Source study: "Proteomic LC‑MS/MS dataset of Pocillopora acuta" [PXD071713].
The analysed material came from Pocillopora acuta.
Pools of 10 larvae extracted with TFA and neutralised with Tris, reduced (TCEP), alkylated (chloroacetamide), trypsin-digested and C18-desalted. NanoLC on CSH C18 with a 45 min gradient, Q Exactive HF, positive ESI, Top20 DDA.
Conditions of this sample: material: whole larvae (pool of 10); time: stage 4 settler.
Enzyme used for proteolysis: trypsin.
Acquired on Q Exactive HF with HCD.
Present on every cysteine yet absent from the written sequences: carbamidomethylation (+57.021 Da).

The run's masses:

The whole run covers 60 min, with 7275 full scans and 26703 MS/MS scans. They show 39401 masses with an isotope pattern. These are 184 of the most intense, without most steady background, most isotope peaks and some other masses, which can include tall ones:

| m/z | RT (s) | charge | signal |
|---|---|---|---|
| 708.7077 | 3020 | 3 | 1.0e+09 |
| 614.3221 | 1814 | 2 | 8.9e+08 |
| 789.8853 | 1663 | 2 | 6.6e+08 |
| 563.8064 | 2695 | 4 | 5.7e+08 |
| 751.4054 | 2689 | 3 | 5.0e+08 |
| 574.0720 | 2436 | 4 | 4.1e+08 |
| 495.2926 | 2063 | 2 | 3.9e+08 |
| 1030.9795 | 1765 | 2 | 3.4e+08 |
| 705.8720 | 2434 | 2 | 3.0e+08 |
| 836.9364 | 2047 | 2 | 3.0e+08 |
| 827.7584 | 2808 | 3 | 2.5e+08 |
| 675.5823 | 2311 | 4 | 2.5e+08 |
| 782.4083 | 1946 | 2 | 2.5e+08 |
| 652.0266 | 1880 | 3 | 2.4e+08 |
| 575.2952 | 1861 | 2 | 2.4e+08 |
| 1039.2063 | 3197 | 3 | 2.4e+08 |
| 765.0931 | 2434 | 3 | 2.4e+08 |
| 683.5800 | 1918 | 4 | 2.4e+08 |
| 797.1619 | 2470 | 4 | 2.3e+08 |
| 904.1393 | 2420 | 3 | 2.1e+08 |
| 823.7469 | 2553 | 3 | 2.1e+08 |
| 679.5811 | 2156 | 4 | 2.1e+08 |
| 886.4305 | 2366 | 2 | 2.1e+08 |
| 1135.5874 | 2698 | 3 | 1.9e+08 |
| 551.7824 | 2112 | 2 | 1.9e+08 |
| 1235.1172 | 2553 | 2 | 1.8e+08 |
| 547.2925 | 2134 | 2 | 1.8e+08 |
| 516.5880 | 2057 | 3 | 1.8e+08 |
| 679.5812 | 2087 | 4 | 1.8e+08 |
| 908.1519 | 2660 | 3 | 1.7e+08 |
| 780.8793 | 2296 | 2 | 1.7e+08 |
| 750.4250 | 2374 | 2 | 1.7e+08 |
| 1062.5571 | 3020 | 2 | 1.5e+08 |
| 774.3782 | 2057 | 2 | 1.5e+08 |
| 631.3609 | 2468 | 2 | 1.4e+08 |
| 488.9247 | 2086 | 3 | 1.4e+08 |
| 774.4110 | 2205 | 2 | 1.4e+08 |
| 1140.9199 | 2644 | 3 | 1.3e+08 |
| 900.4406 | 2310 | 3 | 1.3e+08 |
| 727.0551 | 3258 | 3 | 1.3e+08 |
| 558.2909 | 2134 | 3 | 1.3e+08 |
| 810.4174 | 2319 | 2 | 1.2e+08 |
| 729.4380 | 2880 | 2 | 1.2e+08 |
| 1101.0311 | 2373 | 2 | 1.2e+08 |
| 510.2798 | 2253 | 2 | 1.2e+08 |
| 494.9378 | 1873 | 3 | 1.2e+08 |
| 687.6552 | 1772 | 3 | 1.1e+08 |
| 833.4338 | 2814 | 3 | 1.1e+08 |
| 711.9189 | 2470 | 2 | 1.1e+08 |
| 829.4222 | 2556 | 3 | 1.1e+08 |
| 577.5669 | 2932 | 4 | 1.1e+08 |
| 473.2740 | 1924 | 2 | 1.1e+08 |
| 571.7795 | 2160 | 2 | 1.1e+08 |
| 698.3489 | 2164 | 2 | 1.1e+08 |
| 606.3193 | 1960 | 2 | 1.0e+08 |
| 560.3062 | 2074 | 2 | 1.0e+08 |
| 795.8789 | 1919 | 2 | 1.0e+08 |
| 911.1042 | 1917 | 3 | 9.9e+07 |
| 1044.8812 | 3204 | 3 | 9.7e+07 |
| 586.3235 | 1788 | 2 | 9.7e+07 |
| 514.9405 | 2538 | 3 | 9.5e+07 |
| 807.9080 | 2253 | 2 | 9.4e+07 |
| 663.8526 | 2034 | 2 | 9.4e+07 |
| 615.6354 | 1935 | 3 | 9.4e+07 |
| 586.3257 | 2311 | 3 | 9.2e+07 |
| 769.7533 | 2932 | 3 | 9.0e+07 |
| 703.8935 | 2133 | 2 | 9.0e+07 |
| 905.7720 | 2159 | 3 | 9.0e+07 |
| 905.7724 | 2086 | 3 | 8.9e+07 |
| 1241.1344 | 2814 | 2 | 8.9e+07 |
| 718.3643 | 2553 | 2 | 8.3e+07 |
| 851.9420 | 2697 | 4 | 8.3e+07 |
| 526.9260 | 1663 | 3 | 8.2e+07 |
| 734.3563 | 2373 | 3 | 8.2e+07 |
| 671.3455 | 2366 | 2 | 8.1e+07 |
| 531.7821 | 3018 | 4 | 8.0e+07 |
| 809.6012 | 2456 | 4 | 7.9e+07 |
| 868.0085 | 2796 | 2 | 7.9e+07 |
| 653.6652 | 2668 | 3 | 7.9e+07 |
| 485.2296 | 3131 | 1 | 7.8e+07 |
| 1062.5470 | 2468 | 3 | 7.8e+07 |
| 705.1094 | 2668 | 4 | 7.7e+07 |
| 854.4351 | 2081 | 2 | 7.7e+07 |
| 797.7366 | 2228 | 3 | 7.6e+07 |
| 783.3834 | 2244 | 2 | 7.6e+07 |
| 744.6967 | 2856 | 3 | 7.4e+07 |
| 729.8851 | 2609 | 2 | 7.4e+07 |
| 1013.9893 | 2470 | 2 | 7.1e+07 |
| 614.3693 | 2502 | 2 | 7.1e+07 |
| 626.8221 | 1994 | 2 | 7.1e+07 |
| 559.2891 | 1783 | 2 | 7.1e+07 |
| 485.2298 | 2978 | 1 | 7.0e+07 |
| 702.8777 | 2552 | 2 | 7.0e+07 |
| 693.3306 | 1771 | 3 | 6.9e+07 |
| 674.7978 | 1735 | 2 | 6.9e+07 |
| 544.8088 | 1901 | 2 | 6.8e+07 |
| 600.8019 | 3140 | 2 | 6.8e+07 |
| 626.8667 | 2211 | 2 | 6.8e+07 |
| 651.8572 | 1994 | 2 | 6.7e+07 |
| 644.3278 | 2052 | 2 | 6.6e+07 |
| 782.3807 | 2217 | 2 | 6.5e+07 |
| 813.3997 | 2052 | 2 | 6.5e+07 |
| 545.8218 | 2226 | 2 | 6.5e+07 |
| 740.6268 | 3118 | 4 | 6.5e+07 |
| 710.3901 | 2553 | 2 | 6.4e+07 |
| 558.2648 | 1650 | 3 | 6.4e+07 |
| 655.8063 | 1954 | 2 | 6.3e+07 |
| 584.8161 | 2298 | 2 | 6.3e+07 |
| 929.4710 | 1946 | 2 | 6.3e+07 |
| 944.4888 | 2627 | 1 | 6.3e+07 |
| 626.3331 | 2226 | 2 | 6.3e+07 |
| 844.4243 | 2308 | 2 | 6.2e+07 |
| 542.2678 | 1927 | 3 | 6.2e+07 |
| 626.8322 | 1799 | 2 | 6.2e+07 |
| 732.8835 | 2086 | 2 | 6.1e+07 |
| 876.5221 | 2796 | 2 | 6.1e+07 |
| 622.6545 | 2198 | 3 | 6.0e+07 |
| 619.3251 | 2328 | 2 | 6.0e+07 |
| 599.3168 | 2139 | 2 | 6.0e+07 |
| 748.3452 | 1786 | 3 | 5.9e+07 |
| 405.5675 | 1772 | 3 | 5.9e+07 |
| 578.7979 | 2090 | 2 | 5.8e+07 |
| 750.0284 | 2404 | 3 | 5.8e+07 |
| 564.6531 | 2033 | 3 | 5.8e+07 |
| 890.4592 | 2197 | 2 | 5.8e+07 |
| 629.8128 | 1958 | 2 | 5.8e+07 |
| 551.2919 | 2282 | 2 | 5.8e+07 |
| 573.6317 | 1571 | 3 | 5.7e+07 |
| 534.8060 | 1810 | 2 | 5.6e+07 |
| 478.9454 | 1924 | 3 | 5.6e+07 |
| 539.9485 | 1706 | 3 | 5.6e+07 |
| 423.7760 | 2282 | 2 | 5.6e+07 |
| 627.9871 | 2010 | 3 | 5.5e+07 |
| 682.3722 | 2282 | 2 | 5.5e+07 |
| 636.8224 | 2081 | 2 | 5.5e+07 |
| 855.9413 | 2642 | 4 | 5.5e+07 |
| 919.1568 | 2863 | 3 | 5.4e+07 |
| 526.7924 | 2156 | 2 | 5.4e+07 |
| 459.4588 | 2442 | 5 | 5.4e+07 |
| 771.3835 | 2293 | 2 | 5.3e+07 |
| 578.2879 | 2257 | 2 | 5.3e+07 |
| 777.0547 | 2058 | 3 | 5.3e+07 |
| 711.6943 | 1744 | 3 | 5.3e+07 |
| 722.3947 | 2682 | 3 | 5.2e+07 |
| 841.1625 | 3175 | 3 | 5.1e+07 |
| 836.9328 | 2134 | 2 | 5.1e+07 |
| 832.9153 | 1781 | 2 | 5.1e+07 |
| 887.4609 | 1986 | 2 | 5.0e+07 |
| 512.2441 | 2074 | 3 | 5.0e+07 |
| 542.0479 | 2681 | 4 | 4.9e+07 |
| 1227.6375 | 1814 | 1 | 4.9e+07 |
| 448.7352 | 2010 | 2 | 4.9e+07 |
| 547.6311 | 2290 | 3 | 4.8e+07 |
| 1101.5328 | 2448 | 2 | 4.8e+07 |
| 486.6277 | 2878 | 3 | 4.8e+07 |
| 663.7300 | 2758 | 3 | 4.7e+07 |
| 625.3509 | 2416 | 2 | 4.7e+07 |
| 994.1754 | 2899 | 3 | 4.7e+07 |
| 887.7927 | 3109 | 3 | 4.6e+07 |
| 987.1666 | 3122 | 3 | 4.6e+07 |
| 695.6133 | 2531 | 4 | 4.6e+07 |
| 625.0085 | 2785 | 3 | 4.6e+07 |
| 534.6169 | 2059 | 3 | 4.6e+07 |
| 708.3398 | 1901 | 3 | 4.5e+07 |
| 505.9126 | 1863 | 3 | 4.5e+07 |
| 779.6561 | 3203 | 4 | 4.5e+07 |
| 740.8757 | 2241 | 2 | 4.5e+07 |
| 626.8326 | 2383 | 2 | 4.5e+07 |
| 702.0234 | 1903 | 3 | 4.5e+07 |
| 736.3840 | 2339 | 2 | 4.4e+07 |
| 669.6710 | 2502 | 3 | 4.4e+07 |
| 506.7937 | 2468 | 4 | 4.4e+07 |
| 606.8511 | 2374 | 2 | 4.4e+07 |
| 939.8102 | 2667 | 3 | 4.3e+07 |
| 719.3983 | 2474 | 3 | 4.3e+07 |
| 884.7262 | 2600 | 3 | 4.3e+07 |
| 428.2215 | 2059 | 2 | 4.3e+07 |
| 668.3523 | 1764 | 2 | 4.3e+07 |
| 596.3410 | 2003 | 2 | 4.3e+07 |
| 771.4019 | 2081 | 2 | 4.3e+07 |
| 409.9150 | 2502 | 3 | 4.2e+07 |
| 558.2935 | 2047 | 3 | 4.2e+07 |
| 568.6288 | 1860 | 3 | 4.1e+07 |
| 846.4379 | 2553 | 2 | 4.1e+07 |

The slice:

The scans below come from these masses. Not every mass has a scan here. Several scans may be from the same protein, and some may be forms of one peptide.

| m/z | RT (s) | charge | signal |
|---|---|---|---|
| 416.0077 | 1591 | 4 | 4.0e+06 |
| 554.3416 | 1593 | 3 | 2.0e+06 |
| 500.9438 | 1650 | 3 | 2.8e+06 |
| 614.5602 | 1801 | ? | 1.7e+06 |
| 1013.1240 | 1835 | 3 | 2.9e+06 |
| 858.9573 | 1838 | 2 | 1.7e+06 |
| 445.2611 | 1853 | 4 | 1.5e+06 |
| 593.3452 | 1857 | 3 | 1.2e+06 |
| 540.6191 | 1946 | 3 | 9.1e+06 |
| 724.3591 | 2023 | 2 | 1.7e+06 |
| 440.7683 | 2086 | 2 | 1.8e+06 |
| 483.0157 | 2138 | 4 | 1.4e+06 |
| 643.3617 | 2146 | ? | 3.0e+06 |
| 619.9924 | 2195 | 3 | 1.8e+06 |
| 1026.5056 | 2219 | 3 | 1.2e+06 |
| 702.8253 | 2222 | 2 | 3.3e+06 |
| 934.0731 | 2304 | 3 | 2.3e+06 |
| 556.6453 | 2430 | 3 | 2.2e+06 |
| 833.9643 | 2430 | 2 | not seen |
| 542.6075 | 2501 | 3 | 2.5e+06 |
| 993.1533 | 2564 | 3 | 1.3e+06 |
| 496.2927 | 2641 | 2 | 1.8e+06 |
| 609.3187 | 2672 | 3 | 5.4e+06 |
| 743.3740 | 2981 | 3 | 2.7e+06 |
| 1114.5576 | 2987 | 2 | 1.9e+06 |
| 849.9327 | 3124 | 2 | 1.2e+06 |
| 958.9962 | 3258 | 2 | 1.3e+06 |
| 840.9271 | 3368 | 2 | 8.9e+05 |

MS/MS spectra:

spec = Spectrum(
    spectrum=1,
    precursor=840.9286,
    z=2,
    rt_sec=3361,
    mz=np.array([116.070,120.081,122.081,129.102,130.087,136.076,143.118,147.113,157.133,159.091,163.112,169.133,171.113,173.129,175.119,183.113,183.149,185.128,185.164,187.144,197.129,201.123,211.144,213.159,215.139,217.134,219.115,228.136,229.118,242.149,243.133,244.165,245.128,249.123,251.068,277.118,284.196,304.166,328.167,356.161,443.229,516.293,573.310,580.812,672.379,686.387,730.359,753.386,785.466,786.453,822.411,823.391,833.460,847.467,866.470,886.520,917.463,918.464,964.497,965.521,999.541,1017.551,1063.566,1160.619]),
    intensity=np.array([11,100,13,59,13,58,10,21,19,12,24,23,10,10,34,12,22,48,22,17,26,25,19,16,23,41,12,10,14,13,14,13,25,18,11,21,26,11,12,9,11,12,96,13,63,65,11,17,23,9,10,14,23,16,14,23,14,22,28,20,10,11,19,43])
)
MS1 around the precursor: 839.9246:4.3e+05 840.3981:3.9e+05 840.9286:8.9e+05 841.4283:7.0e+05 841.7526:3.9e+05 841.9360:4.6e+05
Best match: EFPFPVMFPPFTPK
ID confidence: almost certain, 99%
Peak identities: 120.081 [imm(F)]; 686.387 [y6]; 129.102 [y1-H2O]; 1160.619 [y10]; 964.497 [y8]; 833.460 [y7]; 277.118 [b2]; 147.113 [y1]; 1063.566 [y9]; 249.123 [a2]; 244.165 [y2]; 580.812 [y10 2+]; 130.087 [y1-NH3]; 328.167 [PVM internal]; 443.229 [PPFT internal]; 356.161 [b3-H2O]

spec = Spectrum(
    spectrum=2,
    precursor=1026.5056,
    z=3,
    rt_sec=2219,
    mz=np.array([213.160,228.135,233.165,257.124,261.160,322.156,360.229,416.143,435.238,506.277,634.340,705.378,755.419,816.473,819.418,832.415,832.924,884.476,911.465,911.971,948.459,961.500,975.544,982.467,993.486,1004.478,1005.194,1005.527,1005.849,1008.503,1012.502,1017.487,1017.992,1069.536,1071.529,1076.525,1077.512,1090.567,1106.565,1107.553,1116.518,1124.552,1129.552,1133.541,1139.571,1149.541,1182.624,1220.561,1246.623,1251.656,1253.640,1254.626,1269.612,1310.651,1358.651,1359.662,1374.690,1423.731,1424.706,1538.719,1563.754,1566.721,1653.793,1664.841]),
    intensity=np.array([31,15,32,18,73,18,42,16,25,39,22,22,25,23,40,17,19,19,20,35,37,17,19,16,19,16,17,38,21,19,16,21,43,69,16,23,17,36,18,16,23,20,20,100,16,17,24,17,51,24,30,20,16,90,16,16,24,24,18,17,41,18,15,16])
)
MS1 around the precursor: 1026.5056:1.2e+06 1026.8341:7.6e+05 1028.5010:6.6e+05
Best match: FLVLGSEGGTYYASQQQLGQENAQALM(ox)R picked at isotope +2
ID confidence: almost certain, 98%
Peak identities: 1133.541 [y10]; 261.160 [b2]; 1069.536 [y10-CH4SO]; 1246.623 [y11]; 360.229 [b3]; 819.418 [y7]; 506.277 [y4]; 948.459 [y8]; 233.165 [a2]; 755.419 [y7-CH4SO]; 435.238 [y3]; 1182.624 [y11-CH4SO]; 1374.690 [y12]; 1076.525 [y9]; 1116.518 [y10-NH3]; 634.340 [y5]; 705.378 [y6]; 1124.552 [b11]; 1106.565 [b11-H2O]; 322.156 [y2]; 961.500 [b10]; 1359.662 [b13 isotope]; 1358.651 [b13]; 1269.612 [b12-H2O]

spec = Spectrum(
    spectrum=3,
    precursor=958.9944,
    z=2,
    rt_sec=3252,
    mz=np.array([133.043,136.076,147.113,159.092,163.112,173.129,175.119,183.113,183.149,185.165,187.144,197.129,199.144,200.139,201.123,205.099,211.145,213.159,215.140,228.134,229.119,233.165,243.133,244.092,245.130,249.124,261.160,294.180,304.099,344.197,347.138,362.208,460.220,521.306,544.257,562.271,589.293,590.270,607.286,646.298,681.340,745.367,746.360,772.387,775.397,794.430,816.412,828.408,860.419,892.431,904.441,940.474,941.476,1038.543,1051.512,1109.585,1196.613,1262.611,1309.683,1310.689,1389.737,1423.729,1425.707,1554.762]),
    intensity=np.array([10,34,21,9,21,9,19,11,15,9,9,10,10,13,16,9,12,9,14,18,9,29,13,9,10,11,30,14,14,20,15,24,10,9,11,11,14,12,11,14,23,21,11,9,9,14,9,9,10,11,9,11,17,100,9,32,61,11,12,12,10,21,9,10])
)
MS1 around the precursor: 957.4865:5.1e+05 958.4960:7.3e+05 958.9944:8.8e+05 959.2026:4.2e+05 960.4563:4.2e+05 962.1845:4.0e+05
Best match: IFTMNLSAPFLCQVFK picked at isotope +1
ID confidence: almost certain, 99%
Peak identities: 1038.543 [y8]; 1196.613 [y10]; 1109.585 [y9]; 261.160 [b2]; 233.165 [a2]; 362.208 [b3]; 681.340 [y5]; 1423.729 [y12]; 147.113 [y1]; 745.367 [PFLCQV internal]; 344.197 [b3-H2O]; 228.134 [NL internal]; 941.476 [y7]; 201.123 [LS internal]; 347.138 [TMN internal]; 794.430 [y6]; 646.298 [PFLCQ internal]; 294.180 [y2]; 200.139 [NL-CO internal]; 590.270 [b5-NH3]; 1310.689 [y11 isotope]; 1309.683 [y11]; 183.113 [LS-H2O internal]; 249.124 [FT internal]; 607.286 [b5]; 133.043 [imm(C(cam))]; 1554.762 [y13]; 460.220 [TMNL internal]; 860.419 [b8-H2O]; 173.129 [LS-CO internal]; 521.306 [y4]; 828.408 [y14 2+]

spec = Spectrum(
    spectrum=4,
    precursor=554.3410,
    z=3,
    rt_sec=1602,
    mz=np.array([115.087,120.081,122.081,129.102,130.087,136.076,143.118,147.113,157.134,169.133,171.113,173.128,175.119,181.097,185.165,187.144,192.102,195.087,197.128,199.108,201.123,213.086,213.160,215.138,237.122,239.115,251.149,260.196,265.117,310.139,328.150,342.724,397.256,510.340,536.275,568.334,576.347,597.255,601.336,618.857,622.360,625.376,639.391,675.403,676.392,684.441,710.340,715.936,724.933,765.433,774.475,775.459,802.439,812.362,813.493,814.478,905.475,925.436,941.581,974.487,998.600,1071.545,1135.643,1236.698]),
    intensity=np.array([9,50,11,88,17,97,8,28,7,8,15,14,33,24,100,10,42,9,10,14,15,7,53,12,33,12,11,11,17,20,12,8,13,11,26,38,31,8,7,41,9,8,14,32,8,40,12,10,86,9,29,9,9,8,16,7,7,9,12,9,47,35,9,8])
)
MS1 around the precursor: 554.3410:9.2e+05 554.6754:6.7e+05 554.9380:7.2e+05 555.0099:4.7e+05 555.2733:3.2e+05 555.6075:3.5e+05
Best match: IVVITHGKEPTLVVR
ID confidence: almost certain, 99%
Peak identities: 185.165 [a2]; 724.933 [y13 2+]; 213.160 [b2]; 998.600 [y9]; 618.857 [y11 2+]; 684.441 [y6]; 568.334 [y10 2+]; 175.119 [y1]; 675.403 [y12 2+]; 774.475 [y14 2+]; 310.139 [EPT-H2O internal]; 813.493 [y7]; 941.581 [y8]; 328.150 [EPT internal]; 715.936 [y13-H2O 2+]; 342.724 [y6 2+]; 1236.698 [y11]

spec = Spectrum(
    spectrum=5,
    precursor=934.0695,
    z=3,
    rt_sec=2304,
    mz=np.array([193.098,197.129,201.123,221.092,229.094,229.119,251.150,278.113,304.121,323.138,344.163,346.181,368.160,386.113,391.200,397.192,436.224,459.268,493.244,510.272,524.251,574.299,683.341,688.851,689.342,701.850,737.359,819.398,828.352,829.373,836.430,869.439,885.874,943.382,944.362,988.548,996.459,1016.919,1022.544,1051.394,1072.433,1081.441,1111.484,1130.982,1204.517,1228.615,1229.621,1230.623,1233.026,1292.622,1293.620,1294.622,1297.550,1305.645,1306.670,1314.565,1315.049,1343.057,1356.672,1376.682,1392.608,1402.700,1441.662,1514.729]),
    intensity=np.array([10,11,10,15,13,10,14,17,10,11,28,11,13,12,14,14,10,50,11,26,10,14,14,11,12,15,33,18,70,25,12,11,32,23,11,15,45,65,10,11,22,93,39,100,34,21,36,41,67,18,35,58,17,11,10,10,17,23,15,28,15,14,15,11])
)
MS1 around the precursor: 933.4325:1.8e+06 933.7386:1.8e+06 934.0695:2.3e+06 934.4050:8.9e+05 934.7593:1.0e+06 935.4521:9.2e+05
Best match: LGYGFVEFDDSRDADDCVYDLNGR picked at isotope +2
ID confidence: almost certain, 99%
Peak identities: 1130.982 [y19 2+]; 1081.441 [y18 2+]; 828.352 [y14 2+]; 1233.026 [y21 2+]; 1016.919 [y17 2+]; 459.268 [y4]; 996.459 [y8]; 1111.484 [y9]; 1204.517 [y20 2+]; 737.359 [y6]; 885.874 [y15 2+]; 1343.057 [y23 2+]; 943.382 [y16 2+]; 1072.433 [y18-H2O 2+]; 819.398 [y7-NH3]; 278.113 [GYG internal]; 1297.550 [y11]; 221.092 [GY internal]; 574.299 [y5]; 391.200 [b4]; 368.160 [YGF internal]; 836.430 [y7]; 346.181 [y3]; 201.123 [VE-CO internal]; 229.119 [VE internal]; 193.098 [GY-CO internal]; 1314.565 [y22 2+]

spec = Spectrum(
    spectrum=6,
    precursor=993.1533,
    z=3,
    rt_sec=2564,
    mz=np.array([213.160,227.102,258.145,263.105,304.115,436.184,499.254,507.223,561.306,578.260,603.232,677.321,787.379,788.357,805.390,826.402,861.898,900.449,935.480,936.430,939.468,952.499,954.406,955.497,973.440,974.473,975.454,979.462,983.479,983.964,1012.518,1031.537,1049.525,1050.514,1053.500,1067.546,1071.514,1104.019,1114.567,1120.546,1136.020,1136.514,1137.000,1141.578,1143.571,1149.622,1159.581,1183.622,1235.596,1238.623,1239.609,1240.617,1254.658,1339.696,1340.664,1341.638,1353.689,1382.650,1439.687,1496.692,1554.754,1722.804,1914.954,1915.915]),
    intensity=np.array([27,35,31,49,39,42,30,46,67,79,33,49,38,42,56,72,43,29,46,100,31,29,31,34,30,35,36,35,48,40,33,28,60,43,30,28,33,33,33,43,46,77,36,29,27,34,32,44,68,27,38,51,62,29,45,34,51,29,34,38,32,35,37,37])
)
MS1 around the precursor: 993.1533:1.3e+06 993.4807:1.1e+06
Best match: IKDQVISGNLDAPEGGFDALMQVAACEK picked at isotope +1
ID confidence: almost certain, 99%
Peak identities: 936.430 [y8]; 578.260 [y5]; 1235.596 [y11]; 1254.658 [b12]; 1049.525 [y9]; 805.390 [y7]; 677.321 [y6]; 507.223 [y4]; 1183.622 [b11]; 1120.546 [y10]; 861.898 [y16 2+]; 436.184 [y3]; 788.357 [y7-NH3]; 787.379 [y7-H2O]; 1496.692 [y14]; 1722.804 [y16]; 1439.687 [y13]; 1012.518 [b20-NH3 2+]; 258.145 [y2-H2O]; 1141.578 [b22-H2O 2+]; 1382.650 [y12]

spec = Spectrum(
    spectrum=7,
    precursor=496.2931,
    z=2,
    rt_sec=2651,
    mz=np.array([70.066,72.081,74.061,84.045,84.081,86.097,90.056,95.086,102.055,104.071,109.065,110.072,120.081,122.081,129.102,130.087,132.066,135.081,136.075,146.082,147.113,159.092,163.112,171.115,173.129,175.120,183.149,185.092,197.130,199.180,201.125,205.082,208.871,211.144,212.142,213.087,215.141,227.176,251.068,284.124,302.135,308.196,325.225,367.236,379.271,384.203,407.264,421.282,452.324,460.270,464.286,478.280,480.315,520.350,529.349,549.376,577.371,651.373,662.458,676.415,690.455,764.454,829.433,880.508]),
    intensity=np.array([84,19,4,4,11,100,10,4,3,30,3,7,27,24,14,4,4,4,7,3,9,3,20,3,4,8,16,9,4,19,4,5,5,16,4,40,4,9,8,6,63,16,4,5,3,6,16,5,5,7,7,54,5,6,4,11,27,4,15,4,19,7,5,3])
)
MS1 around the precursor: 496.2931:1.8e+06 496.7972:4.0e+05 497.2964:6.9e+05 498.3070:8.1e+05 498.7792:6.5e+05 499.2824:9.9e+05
Best match: NILHPRNK
ID confidence: highly likely, 95%
Peak identities: 86.097 [imm(L/I)]; 70.066 [imm(P)]; 478.280 [b4]; 129.102 [y1-H2O]; 84.081 [imm(K-NH3)]; 147.113 [y1]; 460.270 [b4-H2O]; 110.072 [imm(H)]; 764.454 [y6]; 651.373 [y5]; 130.087 [y1-NH3]

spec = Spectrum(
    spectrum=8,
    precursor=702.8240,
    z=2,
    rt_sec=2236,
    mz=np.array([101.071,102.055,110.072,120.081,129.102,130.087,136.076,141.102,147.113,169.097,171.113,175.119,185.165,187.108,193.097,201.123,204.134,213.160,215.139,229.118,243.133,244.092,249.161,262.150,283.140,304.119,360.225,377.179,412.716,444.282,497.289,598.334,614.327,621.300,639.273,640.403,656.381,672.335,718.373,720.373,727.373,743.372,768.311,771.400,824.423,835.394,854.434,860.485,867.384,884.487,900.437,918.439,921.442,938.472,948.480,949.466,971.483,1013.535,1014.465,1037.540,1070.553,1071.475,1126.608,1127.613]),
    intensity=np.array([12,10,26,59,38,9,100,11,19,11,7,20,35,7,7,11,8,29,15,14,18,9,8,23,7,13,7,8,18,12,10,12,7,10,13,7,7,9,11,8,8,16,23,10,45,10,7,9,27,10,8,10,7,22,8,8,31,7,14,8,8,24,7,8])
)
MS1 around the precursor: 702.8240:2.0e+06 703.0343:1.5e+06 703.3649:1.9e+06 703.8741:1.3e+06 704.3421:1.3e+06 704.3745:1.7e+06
Best match: LGYGFVEFDDSR
ID confidence: almost certain, 99%
Peak identities: 136.076 [imm(Y)]; 120.081 [imm(F)]; 867.384 [y7]; 1071.475 [y9]; 768.311 [y6]; 262.150 [y2]; 175.119 [y1]; 1014.465 [y8]; 639.273 [y5]; 102.055 [imm(E)]; 377.179 [y3]; 171.113 [b2]

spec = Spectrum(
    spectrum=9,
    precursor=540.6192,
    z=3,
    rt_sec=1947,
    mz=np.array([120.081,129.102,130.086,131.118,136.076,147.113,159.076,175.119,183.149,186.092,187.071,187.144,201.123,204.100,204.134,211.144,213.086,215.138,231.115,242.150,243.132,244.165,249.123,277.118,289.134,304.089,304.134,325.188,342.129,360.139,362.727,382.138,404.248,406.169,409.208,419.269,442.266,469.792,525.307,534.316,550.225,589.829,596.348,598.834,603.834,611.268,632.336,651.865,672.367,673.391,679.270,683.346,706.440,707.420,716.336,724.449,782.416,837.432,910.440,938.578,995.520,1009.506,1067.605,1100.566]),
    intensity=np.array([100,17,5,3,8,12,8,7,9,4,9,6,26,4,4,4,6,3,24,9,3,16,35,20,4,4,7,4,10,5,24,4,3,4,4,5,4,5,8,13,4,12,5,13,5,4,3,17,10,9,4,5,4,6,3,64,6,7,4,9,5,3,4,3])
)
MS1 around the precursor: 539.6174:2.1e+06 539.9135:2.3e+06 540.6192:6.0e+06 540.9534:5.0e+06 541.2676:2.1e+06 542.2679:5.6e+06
Best match: EFFEETLPNRLPK
ID confidence: almost certain, 99%
Peak identities: 120.081 [imm(F)]; 724.449 [y6]; 249.123 [a2]; 362.727 [y6 2+]; 277.118 [b2]; 129.102 [y1-H2O]; 244.165 [y2]; 534.316 [y9 2+]; 598.834 [y10 2+]; 147.113 [y1]; 589.829 [y10-H2O 2+]; 672.367 [y11 2+]; 342.129 [EET-H2O internal]; 938.578 [y8]; 183.149 [LP-CO internal]; 525.307 [y9-H2O 2+]; 707.420 [y6-NH3]; 187.144 [TL-CO internal]; 130.086 [y1-NH3]; 419.269 [y7 2+]; 469.792 [y8 2+]; 360.139 [EET internal]; 211.144 [LP internal]; 325.188 [LPN internal]; 215.138 [TL internal]

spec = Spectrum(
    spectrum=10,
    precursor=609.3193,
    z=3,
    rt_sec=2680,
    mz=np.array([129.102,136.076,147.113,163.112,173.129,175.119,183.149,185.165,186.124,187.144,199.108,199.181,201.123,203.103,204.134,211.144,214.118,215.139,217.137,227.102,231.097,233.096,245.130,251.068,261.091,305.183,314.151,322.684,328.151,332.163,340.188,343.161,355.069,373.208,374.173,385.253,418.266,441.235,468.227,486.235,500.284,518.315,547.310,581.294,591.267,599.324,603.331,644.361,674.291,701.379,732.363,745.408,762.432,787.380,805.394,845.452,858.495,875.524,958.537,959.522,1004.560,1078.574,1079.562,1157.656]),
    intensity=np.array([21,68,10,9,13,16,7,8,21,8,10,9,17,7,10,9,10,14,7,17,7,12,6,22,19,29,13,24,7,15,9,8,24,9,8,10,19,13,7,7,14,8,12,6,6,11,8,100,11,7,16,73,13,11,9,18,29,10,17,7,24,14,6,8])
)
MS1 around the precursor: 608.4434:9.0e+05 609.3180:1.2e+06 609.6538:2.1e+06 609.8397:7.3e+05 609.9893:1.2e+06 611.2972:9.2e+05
Best match: not identified

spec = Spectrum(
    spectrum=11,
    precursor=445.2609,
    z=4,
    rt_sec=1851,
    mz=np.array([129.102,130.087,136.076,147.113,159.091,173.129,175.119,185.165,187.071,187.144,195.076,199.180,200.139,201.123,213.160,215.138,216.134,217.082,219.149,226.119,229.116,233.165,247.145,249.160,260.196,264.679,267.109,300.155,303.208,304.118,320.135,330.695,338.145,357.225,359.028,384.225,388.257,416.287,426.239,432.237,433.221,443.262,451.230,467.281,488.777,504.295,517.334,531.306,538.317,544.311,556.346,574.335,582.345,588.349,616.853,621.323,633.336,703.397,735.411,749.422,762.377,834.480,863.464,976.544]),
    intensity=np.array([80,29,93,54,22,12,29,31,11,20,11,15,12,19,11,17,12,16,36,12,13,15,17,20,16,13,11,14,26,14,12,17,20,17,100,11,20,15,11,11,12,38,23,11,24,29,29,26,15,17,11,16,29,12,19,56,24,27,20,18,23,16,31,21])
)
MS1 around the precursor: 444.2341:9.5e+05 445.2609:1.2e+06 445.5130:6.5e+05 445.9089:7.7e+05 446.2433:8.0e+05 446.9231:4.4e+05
Best match: SKNILFVINKPDVYK
ID confidence: almost certain, 99%
Peak identities: 136.076 [imm(Y)]; 129.102 [y1-H2O]; 621.323 [y5]; 147.113 [y1]; 443.262 [b4]; 863.464 [y7]; 130.087 [y1-NH3]; 488.777 [y8 2+]; 976.544 [y8]; 749.422 [y6]; 538.317 [y9 2+]; 216.134 [b2]; 556.346 [b5]; 426.239 [b4-NH3]; 432.237 [y7 2+]
Probably co-isolated: EHALLSYTLGVK, charge 3, m/z 444.25; its peaks: 267.109 [b2]; 338.145 [b3]; 416.287 [y4]; 451.230 [b4]; 517.334 [y5]

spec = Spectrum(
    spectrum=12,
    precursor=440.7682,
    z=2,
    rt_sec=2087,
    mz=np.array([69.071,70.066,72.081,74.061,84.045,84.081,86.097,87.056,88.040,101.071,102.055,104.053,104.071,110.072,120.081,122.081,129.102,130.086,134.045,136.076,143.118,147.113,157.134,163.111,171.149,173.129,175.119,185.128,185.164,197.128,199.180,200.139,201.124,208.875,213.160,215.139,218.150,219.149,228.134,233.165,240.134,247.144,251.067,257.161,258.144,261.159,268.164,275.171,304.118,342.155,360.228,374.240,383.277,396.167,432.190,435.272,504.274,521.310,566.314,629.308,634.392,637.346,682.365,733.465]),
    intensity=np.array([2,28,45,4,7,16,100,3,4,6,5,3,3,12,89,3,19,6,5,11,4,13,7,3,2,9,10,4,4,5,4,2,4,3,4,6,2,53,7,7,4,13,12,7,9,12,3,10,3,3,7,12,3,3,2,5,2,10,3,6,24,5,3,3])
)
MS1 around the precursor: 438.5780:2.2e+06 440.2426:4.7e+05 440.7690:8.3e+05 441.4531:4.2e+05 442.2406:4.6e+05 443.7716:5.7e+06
Best match: FVLFVQK
ID confidence: almost certain, 99%
Peak identities: 86.097 [imm(L/I)]; 120.081 [imm(F)]; 219.149 [a2]; 72.081 [imm(V)]; 634.392 [y5]; 129.102 [y1-H2O]; 84.081 [imm(K-NH3)]; 247.144 [b2]; 147.113 [y1]; 374.240 [y3]; 261.159 [y4 2+]; 275.171 [y2]; 521.310 [y4]; 258.144 [y2-NH3]; 228.134 [VQ internal]; 84.045 [imm(Q-NH3)]; 360.228 [b3]; 257.161 [y2-H2O]; 130.086 [y1-NH3]; 101.071 [imm(Q)]; 185.164 [VL-CO internal]; 213.160 [VL internal]; 733.465 [y6]; 200.139 [VQ-CO internal]

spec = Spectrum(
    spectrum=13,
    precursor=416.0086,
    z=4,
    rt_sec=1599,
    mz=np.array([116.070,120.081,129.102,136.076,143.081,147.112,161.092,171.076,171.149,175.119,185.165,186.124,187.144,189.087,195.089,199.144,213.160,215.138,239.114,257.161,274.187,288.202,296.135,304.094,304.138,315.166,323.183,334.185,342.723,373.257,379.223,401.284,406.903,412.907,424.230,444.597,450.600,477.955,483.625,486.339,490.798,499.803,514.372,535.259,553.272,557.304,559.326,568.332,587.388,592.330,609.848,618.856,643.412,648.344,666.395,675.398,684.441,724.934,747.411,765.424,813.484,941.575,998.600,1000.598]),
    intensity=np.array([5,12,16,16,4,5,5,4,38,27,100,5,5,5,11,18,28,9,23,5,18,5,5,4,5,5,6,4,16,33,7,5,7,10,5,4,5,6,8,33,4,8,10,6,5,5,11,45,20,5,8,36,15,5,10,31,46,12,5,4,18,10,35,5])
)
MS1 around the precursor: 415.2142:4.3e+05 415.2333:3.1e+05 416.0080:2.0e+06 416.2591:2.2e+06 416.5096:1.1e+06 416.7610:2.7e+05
Same neutral mass as scan 4, at another charge and at about the same time. The peaks in common include that scan's y6 2+, y7, y8, y9, y10 2+, y11 2+, y12 2+ and y13 2+.
Best match: IVVITHGKEPTLVVR
ID confidence: almost certain, 99%
Peak identities: 185.165 [a2]; 684.441 [y6]; 568.332 [y10 2+]; 171.149 [VV-CO internal]; 618.856 [y11 2+]; 998.600 [y9]; 373.257 [y3]; 486.339 [y4]; 675.398 [y12 2+]; 213.160 [b2]; 175.119 [y1]; 239.114 [TH internal]; 587.388 [y5]; 274.187 [y2]; 813.484 [y7]; 199.144 [VV internal]; 342.723 [y6 2+]; 724.934 [y13 2+]; 195.089 [HG internal]; 559.326 [y10-H2O 2+]; 412.907 [y11 3+]; 666.395 [y12-H2O 2+]; 941.575 [y8]; 215.138 [IT internal]; 483.625 [y13 3+]; 499.803 [y9 2+]; 609.848 [y11-H2O 2+]; 379.223 [y10 3+]; 323.183 [HGK internal]; 315.166 [GKE internal]; 424.230 [THGK internal]; 186.124 [GK internal]; 450.600 [y12 3+]; 187.144 [IT-CO internal]; 257.161 [y2-NH3]; 296.135 [THG internal]; 490.798 [y9-H2O 2+]

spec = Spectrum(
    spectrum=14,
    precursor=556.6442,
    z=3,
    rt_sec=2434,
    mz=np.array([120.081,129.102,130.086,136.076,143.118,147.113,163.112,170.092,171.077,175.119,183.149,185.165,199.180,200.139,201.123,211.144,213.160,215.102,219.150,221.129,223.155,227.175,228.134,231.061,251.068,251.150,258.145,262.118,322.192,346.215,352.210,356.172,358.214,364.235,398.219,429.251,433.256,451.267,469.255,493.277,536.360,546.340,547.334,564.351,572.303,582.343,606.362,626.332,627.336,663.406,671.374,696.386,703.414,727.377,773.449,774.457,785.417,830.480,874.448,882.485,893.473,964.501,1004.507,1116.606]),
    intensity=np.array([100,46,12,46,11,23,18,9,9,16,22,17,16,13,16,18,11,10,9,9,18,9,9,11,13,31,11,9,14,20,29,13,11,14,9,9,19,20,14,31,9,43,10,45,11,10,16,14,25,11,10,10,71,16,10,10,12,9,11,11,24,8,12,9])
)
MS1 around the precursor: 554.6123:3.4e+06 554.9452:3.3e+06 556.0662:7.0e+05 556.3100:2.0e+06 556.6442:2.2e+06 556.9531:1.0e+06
Best match: HILSLVDDAPLFAQK picked at isotope +1
ID confidence: almost certain, 99%
Peak identities: 120.081 [imm(F)]; 703.414 [y6]; 129.102 [y1-H2O]; 564.351 [b5]; 546.340 [b5-H2O]; 251.150 [b2]; 493.277 [y4]; 352.210 [y6 2+]; 893.473 [b8]; 147.113 [y1]; 183.149 [PL-CO internal]; 451.267 [b4]; 433.256 [b4-H2O]; 223.155 [a2]; 211.144 [PL internal]; 185.165 [LV-CO internal]; 606.362 [y5]; 199.180 [IL-CO internal]; 201.123 [LS internal]; 364.235 [b3]; 130.086 [y1-NH3]; 1004.507 [y9]; 231.061 [DD internal]; 213.160 [LV internal]; 358.214 [PLF internal]; 258.145 [y2-NH3]; 774.457 [y7]; 215.102 [VD internal]; 227.175 [IL internal]; 429.251 [APLF internal]

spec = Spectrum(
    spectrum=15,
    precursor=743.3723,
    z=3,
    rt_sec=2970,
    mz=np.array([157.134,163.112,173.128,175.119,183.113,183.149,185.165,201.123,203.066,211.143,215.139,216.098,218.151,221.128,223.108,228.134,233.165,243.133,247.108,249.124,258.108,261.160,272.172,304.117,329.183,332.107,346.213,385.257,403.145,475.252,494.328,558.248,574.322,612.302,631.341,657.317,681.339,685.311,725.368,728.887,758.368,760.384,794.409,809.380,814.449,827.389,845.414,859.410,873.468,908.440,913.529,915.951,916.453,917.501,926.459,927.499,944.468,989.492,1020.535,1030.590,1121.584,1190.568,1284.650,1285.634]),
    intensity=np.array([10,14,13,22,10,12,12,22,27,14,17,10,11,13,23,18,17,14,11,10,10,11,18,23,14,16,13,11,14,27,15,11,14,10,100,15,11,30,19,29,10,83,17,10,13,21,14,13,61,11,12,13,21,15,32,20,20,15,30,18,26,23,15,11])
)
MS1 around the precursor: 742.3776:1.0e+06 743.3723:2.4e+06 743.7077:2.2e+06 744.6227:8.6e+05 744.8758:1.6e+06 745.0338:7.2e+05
Best match: AGVSQDVTSVYTFLEGVEQAK
ID confidence: almost certain, 99%
Peak identities: 631.341 [y6]; 760.384 [y7]; 873.468 [y8]; 926.459 [b10-H2O]; 1020.535 [y9]; 475.252 [y4]; 1121.584 [y10]; 1190.568 [b12-H2O]; 201.123 [y2-NH3]; 827.389 [b9-H2O]; 944.468 [b10]; 228.134 [b3]; 233.165 [FL-CO internal]; 215.139 [LE-CO internal]; 657.317 [b7]; 1284.650 [y11]; 574.322 [y5]; 243.133 [LE internal]; 329.183 [y3-NH3]; 346.213 [y3]; 221.128 [TF-CO internal]; 558.248 [b6]; 218.151 [y2]; 261.160 [FL internal]; 216.098 [SQ internal]; 258.108 [EQ internal]; 249.124 [TF internal]; 758.368 [b8]

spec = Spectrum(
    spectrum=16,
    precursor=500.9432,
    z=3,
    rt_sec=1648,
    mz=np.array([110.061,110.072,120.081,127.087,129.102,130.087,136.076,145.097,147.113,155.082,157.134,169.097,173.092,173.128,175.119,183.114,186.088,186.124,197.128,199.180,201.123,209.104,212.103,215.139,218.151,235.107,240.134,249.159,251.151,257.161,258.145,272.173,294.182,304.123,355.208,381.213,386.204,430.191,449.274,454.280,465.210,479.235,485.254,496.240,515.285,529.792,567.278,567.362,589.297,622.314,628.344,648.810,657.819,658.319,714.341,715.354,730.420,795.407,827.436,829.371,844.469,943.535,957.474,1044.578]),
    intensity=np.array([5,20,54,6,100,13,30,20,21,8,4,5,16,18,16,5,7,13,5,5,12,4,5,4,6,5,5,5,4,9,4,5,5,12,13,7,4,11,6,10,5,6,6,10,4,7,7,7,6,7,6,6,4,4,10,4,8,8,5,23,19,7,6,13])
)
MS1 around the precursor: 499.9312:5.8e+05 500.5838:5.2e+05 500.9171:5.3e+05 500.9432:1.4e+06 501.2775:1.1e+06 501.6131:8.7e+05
Best match: ATGAGVTVNYLVHAK
ID confidence: almost certain, 99%
Peak identities: 129.102 [y1-H2O]; 136.076 [imm(Y)]; 147.113 [y1]; 110.072 [imm(H)]; 145.097 [a2]; 844.469 [y7]; 173.092 [b2]; 130.087 [y1-NH3]; 1044.578 [y9]; 355.208 [y3]; 201.123 [y2-NH3]; 454.280 [y4]; 730.420 [y6]; 155.082 [b2-H2O]; 186.088 [GAG internal]; 943.535 [y8]; 567.362 [y5]; 218.151 [y2]; 827.436 [y7-NH3]; 212.103 [b3-H2O]; 240.134 [GVT-H2O internal]; 258.145 [GVT internal]

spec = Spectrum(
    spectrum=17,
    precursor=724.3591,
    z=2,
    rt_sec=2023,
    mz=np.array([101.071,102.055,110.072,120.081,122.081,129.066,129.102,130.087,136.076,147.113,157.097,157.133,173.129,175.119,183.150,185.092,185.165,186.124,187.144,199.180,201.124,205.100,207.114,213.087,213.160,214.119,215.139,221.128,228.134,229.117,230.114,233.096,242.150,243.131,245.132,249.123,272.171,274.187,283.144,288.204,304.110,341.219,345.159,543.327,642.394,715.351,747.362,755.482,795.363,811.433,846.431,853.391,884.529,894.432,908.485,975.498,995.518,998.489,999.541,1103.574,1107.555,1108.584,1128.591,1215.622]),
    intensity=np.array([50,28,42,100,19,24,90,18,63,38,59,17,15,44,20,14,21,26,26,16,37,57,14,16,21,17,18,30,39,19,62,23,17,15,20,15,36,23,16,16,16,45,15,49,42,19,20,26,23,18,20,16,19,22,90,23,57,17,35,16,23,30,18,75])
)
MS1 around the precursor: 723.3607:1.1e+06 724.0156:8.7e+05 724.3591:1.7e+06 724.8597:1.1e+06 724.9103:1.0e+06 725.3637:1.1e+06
Best match: TMSEDELVSAIPR
ID confidence: almost certain, 99%
Peak identities: 1215.622 [y11]; 205.100 [a2]; 543.327 [y5]; 175.119 [y1]; 642.394 [y6]; 272.171 [y2]; 999.541 [y9]; 102.055 [imm(E)]; 755.482 [y7]; 233.096 [b2]; 715.351 [prec-H2O 2+]; 884.529 [y8]; 1128.591 [y10]

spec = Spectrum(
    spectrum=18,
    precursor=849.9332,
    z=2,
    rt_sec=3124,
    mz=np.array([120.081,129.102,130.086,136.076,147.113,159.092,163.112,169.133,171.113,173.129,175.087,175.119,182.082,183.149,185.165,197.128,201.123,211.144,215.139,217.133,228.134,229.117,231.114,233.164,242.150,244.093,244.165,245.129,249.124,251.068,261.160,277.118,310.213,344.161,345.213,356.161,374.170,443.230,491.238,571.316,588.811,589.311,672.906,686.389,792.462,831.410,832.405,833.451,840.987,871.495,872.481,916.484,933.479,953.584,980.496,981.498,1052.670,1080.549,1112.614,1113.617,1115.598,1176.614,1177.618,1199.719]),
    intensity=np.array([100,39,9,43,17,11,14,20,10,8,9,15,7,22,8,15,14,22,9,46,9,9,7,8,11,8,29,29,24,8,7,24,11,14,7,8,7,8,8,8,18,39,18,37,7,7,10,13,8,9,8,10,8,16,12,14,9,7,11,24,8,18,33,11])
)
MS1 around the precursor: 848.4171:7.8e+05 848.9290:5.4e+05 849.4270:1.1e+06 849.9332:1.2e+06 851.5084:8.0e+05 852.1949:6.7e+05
Best match: EFPFPVM(ox)FPPFTPK picked at isotope +2
ID confidence: almost certain, 99%
Peak identities: 120.081 [imm(F)]; 589.311 [y10 2+ isotope]; 129.102 [y1-H2O]; 686.389 [y6]; 1177.618 [y10 isotope]; 244.165 [y2]; 249.124 [a2]; 277.118 [b2]; 1113.617 [y10-CH4SO isotope]; 588.811 [y10 2+]; 1176.614 [y10]; 147.113 [y1]; 344.161 [PVM(ox) internal]; 981.498 [y8 isotope]; 833.451 [y7]; 980.496 [y8]; 1112.614 [y10-CH4SO]; 130.086 [y1-NH3]; 571.316 [y5-H2O]; 356.161 [b3-H2O]; 443.230 [PPFT internal]; 345.213 [y3]; 374.170 [b3]

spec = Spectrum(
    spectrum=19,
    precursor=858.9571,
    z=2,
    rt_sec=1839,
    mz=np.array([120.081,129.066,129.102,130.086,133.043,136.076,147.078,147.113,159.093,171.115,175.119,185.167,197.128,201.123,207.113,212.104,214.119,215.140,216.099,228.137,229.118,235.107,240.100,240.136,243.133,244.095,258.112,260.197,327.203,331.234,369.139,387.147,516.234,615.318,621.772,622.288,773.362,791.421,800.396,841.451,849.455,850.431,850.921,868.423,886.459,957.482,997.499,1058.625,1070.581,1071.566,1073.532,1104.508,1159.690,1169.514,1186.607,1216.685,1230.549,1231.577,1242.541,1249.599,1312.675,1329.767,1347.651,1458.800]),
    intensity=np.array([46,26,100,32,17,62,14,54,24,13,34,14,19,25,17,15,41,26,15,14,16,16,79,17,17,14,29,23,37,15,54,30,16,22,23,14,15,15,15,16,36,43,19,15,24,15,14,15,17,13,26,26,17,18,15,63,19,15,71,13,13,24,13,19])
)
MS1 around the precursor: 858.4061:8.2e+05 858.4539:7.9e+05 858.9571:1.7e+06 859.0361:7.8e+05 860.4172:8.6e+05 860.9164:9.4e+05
Best match: EQELGTEDLKEIAIK picked at isotope +1
ID confidence: almost certain, 99%
Peak identities: 129.102 [y1-H2O]; 240.100 [b2-H2O]; 1216.685 [y11]; 369.139 [b3-H2O]; 147.113 [y1]; 849.455 [prec-H2O 2+]; 130.086 [y1-NH3]; 387.147 [b3]; 258.112 [b2]; 1329.767 [y12]; 260.197 [y2]; 1458.800 [y13]; 1058.625 [y9]; 331.234 [y3]

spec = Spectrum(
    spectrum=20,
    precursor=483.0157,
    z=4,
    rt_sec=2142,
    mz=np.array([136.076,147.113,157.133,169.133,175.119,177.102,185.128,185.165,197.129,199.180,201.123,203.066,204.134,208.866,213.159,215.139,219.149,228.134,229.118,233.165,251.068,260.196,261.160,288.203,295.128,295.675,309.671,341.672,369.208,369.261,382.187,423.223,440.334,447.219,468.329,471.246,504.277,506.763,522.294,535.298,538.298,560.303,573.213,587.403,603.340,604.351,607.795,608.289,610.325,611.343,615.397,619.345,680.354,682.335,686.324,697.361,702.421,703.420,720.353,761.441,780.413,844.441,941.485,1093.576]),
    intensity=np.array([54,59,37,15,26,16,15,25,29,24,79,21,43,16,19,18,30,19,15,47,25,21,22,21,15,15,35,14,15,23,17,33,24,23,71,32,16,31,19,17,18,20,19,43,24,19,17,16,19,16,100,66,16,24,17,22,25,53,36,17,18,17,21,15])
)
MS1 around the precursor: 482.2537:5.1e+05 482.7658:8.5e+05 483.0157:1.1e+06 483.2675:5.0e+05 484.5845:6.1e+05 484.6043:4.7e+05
Best match: RLVVFVSDAPFHIAGDGK picked at isotope +1
ID confidence: almost certain, 99%
Peak identities: 615.397 [b5]; 468.329 [b4]; 147.113 [y1]; 204.134 [y2]; 587.403 [a5]; 471.246 [y9 2+]; 506.763 [y10 2+]; 440.334 [a4]; 447.219 [y5]; 369.261 [b3]; 697.361 [y7]; 941.485 [y9]; 560.303 [y6]; 382.187 [PFH internal]; 607.795 [y12 2+]

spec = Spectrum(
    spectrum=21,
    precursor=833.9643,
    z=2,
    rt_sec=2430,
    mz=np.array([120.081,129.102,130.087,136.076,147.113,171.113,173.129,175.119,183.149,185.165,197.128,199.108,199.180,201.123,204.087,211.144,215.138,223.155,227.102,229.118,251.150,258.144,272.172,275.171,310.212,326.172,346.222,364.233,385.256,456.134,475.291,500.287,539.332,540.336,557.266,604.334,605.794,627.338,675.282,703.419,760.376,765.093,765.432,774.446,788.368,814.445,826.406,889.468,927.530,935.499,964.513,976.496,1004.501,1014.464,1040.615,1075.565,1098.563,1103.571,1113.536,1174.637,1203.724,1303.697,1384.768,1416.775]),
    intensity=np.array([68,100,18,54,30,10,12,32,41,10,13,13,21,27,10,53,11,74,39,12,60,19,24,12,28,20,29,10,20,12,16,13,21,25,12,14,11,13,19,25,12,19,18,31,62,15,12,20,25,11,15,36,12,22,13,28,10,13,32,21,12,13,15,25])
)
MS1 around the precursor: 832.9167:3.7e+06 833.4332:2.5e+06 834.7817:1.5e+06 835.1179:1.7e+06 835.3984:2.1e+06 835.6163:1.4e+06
Best match: HILSLVDDAPLFAQK
ID confidence: almost certain, 99%
Peak identities: 129.102 [y1-H2O]; 223.155 [a2]; 120.081 [imm(F)]; 251.150 [b2]; 774.446 [y7]; 147.113 [y1]; 346.222 [b3-H2O]; 703.419 [y6]; 1416.775 [y13]; 1174.637 [b11]; 889.468 [y8]; 258.144 [y2-NH3]; 130.087 [y1-NH3]; 765.432 [y14 2+]; 964.513 [b9]; 1103.571 [y10]; 1303.697 [y12]; 1004.501 [y9]; 275.171 [y2]; 364.233 [b3]
Probably co-isolated: GHHVDEIPEVPLVVSDGIESLQK, charge 3, m/z 833.10; its peaks: 675.282 [b6]; 788.368 [b7]; 976.496 [y9]; 1014.464 [b9]; 1075.565 [y10]; 1113.536 [b10]; 1384.768 [y13]

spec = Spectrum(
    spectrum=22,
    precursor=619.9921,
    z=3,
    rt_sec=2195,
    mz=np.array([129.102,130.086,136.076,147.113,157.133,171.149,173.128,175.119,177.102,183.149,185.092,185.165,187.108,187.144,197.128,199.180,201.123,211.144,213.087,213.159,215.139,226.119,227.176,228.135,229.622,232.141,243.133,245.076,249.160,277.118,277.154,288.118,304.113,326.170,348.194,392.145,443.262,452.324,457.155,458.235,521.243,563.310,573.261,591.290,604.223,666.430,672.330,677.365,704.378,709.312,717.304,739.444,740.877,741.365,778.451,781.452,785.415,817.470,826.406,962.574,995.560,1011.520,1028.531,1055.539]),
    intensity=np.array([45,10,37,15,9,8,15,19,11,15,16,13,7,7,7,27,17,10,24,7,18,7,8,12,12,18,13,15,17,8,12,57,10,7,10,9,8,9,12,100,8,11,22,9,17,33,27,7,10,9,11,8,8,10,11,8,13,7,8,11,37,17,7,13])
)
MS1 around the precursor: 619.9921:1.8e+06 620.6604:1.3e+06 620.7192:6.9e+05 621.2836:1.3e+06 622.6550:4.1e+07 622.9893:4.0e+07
Best match: ETDEFLKPIIVDPEGR
ID confidence: highly likely, 90%
Peak identities: 458.235 [y4]; 995.560 [y9]; 672.330 [y6]; 213.087 [b2-H2O]; 573.261 [y5]; 175.119 [y1]; 232.141 [y2]; 604.223 [b5-H2O]; 785.415 [y7]; 1055.539 [b9-H2O]; 229.622 [y4 2+]; 457.155 [b4-H2O]; 717.304 [b6-H2O]; 452.324 [LKPI internal]; 392.145 [DEF internal]; 740.877 [b13-NH3 2+]

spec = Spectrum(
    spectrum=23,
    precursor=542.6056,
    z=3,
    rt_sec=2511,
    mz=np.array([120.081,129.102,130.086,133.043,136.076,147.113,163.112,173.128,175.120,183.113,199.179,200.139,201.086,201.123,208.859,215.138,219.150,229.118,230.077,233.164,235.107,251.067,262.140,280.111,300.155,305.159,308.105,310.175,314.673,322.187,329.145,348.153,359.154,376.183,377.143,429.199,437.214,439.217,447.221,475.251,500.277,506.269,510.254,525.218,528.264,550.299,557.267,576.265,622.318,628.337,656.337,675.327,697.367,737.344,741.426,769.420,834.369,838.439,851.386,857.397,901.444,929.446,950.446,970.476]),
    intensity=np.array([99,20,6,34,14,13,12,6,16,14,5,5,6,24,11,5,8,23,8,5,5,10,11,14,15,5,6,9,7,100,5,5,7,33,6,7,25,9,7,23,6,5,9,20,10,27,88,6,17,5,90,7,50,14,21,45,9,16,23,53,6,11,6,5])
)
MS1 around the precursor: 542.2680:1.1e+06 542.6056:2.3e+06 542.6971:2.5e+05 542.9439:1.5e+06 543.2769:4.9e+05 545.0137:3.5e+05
Best match: IRDGDVLCFIDFR
ID confidence: highly likely, 90%
Peak identities: 322.187 [y2]; 120.081 [imm(F)]; 656.337 [b6]; 557.267 [b5]; 857.397 [y6]; 697.367 [y5]; 769.420 [b7]; 133.043 [imm(C(cam))]; 550.299 [y4]; 437.214 [y3]; 741.426 [a7]; 175.120 [y1]; 280.111 [CF-CO internal]; 929.446 [b8]; 429.199 [y6 2+]; 308.105 [CF internal]; 305.159 [y2-NH3]; 628.337 [a6]; 970.476 [y7]
Probably co-isolated: EVVEAFVNDFVNDK, charge 3, m/z 542.27; its peaks: 147.113 [y1]; 229.118 [b2]; 262.140 [y2]; 376.183 [y3]; 475.251 [y4]; 528.264 [b5]; 622.318 [y5]; 737.344 [y6]; 851.386 [y7]

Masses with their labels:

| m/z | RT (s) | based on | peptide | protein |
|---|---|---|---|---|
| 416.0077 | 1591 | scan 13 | IVVITHGKEPTLVVR | Adenosine kinase (A0A3M6TUG2) |
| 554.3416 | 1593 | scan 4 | IVVITHGKEPTLVVR | Adenosine kinase (A0A3M6TUG2) |
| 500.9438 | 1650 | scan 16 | ATGAGVTVNYLVHAK | Adenosine kinase (A0A3M6TUG2) |
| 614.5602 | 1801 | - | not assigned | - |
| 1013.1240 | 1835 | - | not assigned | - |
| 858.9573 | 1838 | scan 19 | EQELGTEDLKEIAIK picked at isotope +1 | Adenosine kinase (A0A3M6TUG2) |
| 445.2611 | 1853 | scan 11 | SKNILFVINKPDVYK | NAC-A/B domain-containing protein (A0A3M6U1C8) |
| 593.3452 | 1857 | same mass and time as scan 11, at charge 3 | SKNILFVINKPDVYK | NAC-A/B domain-containing protein (A0A3M6U1C8) |
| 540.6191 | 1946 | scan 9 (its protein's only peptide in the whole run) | EFFEETLPNRLPK | Glutathione transferase (A0AAU9XD61) (rests on one peptide) |
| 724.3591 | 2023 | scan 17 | TMSEDELVSAIPR | TROVE domain-containing protein (A0A3M6TSH3) |
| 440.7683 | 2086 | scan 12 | FVLFVQK | Integrin beta (A0A3M6U5J8) |
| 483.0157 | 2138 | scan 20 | RLVVFVSDAPFHIAGDGK picked at isotope +1 | Integrin beta (A0A3M6U5J8) |
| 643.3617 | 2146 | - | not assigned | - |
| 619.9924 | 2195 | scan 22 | ETDEFLKPIIVDPEGR | 2,3-bisphosphoglycerate-independent phosphoglycerate mutase (A0A3M6U1D8) |
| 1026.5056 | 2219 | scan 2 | FLVLGSEGGTYYASQQQLGQENAQALM(ox)R picked at isotope +2 | TROVE domain-containing protein (A0A3M6TSH3) |
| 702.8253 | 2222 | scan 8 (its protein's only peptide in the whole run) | LGYGFVEFDDSR | RRM domain-containing protein (A0A3M6V1G2) (rests on one peptide) |
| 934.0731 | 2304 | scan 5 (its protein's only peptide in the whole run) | LGYGFVEFDDSRDADDCVYDLNGR picked at isotope +2 | RRM domain-containing protein (A0A3M6V1G2) (rests on one peptide) |
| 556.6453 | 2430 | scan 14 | HILSLVDDAPLFAQK picked at isotope +1 | Integrin beta (A0A3M6U5J8) |
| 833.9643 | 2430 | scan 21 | HILSLVDDAPLFAQK | Integrin beta (A0A3M6U5J8) |
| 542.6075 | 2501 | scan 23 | IRDGDVLCFIDFR | 2,3-bisphosphoglycerate-independent phosphoglycerate mutase (A0A3M6U1D8) |
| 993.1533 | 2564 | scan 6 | IKDQVISGNLDAPEGGFDALMQVAACEK picked at isotope +1 | Integrin beta (A0A3M6U5J8) |
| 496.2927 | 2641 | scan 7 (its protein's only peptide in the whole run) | NILHPRNK | SCP domain-containing protein (A0A3M6UZQ9) (rests on one peptide) |
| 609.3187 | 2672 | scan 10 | not assigned | - |
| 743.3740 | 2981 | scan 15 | AGVSQDVTSVYTFLEGVEQAK | TROVE domain-containing protein (A0A3M6TSH3) |
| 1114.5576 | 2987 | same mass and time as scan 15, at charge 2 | AGVSQDVTSVYTFLEGVEQAK | TROVE domain-containing protein (A0A3M6TSH3) |
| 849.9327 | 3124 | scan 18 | EFPFPVM(ox)FPPFTPK picked at isotope +2 | 2,3-bisphosphoglycerate-independent phosphoglycerate mutase (A0A3M6U1D8) |
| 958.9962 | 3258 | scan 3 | IFTMNLSAPFLCQVFK picked at isotope +1 | Adenosine kinase (A0A3M6TUG2) |
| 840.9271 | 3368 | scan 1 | EFPFPVMFPPFTPK | 2,3-bisphosphoglycerate-independent phosphoglycerate mutase (A0A3M6U1D8) |

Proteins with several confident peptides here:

- Scans 1, 18, 22 and 23: 3 peptides of 2,3-bisphosphoglycerate-independent phosphoglycerate mutase (pdam_00002214, A0A3M6U1D8, Pocillopora damicornis). These scans cover residues 238-266 and 303-316 of its 496 residues.
- Scans 2, 15 and 17: 3 peptides of TROVE domain-containing protein (pdam_00015976, A0A3M6TSH3, Pocillopora damicornis). These scans cover residues 50-77 and 228-261 of its 549 residues.
- Scans 3, 4, 13, 16 and 19: 4 peptides of Adenosine kinase (pdam_00011512, A0A3M6TUG2, Pocillopora damicornis). These scans cover residues 113-127, 202-217, 243-257 and 271-285 of its 355 residues.
- Scans 5 and 8: 2 peptides of RRM domain-containing protein (pdam_00007300, A0A3M6V1G2, Pocillopora damicornis). These scans cover residues 39-62 of its 378 residues.
- Scans 6, 12, 14, 20 and 21: 4 peptides of Integrin beta (pdam_00001495, A0A3M6U5J8, Pocillopora damicornis). These scans cover residues 252-294, 306-323 and 769-775 of its 857 residues.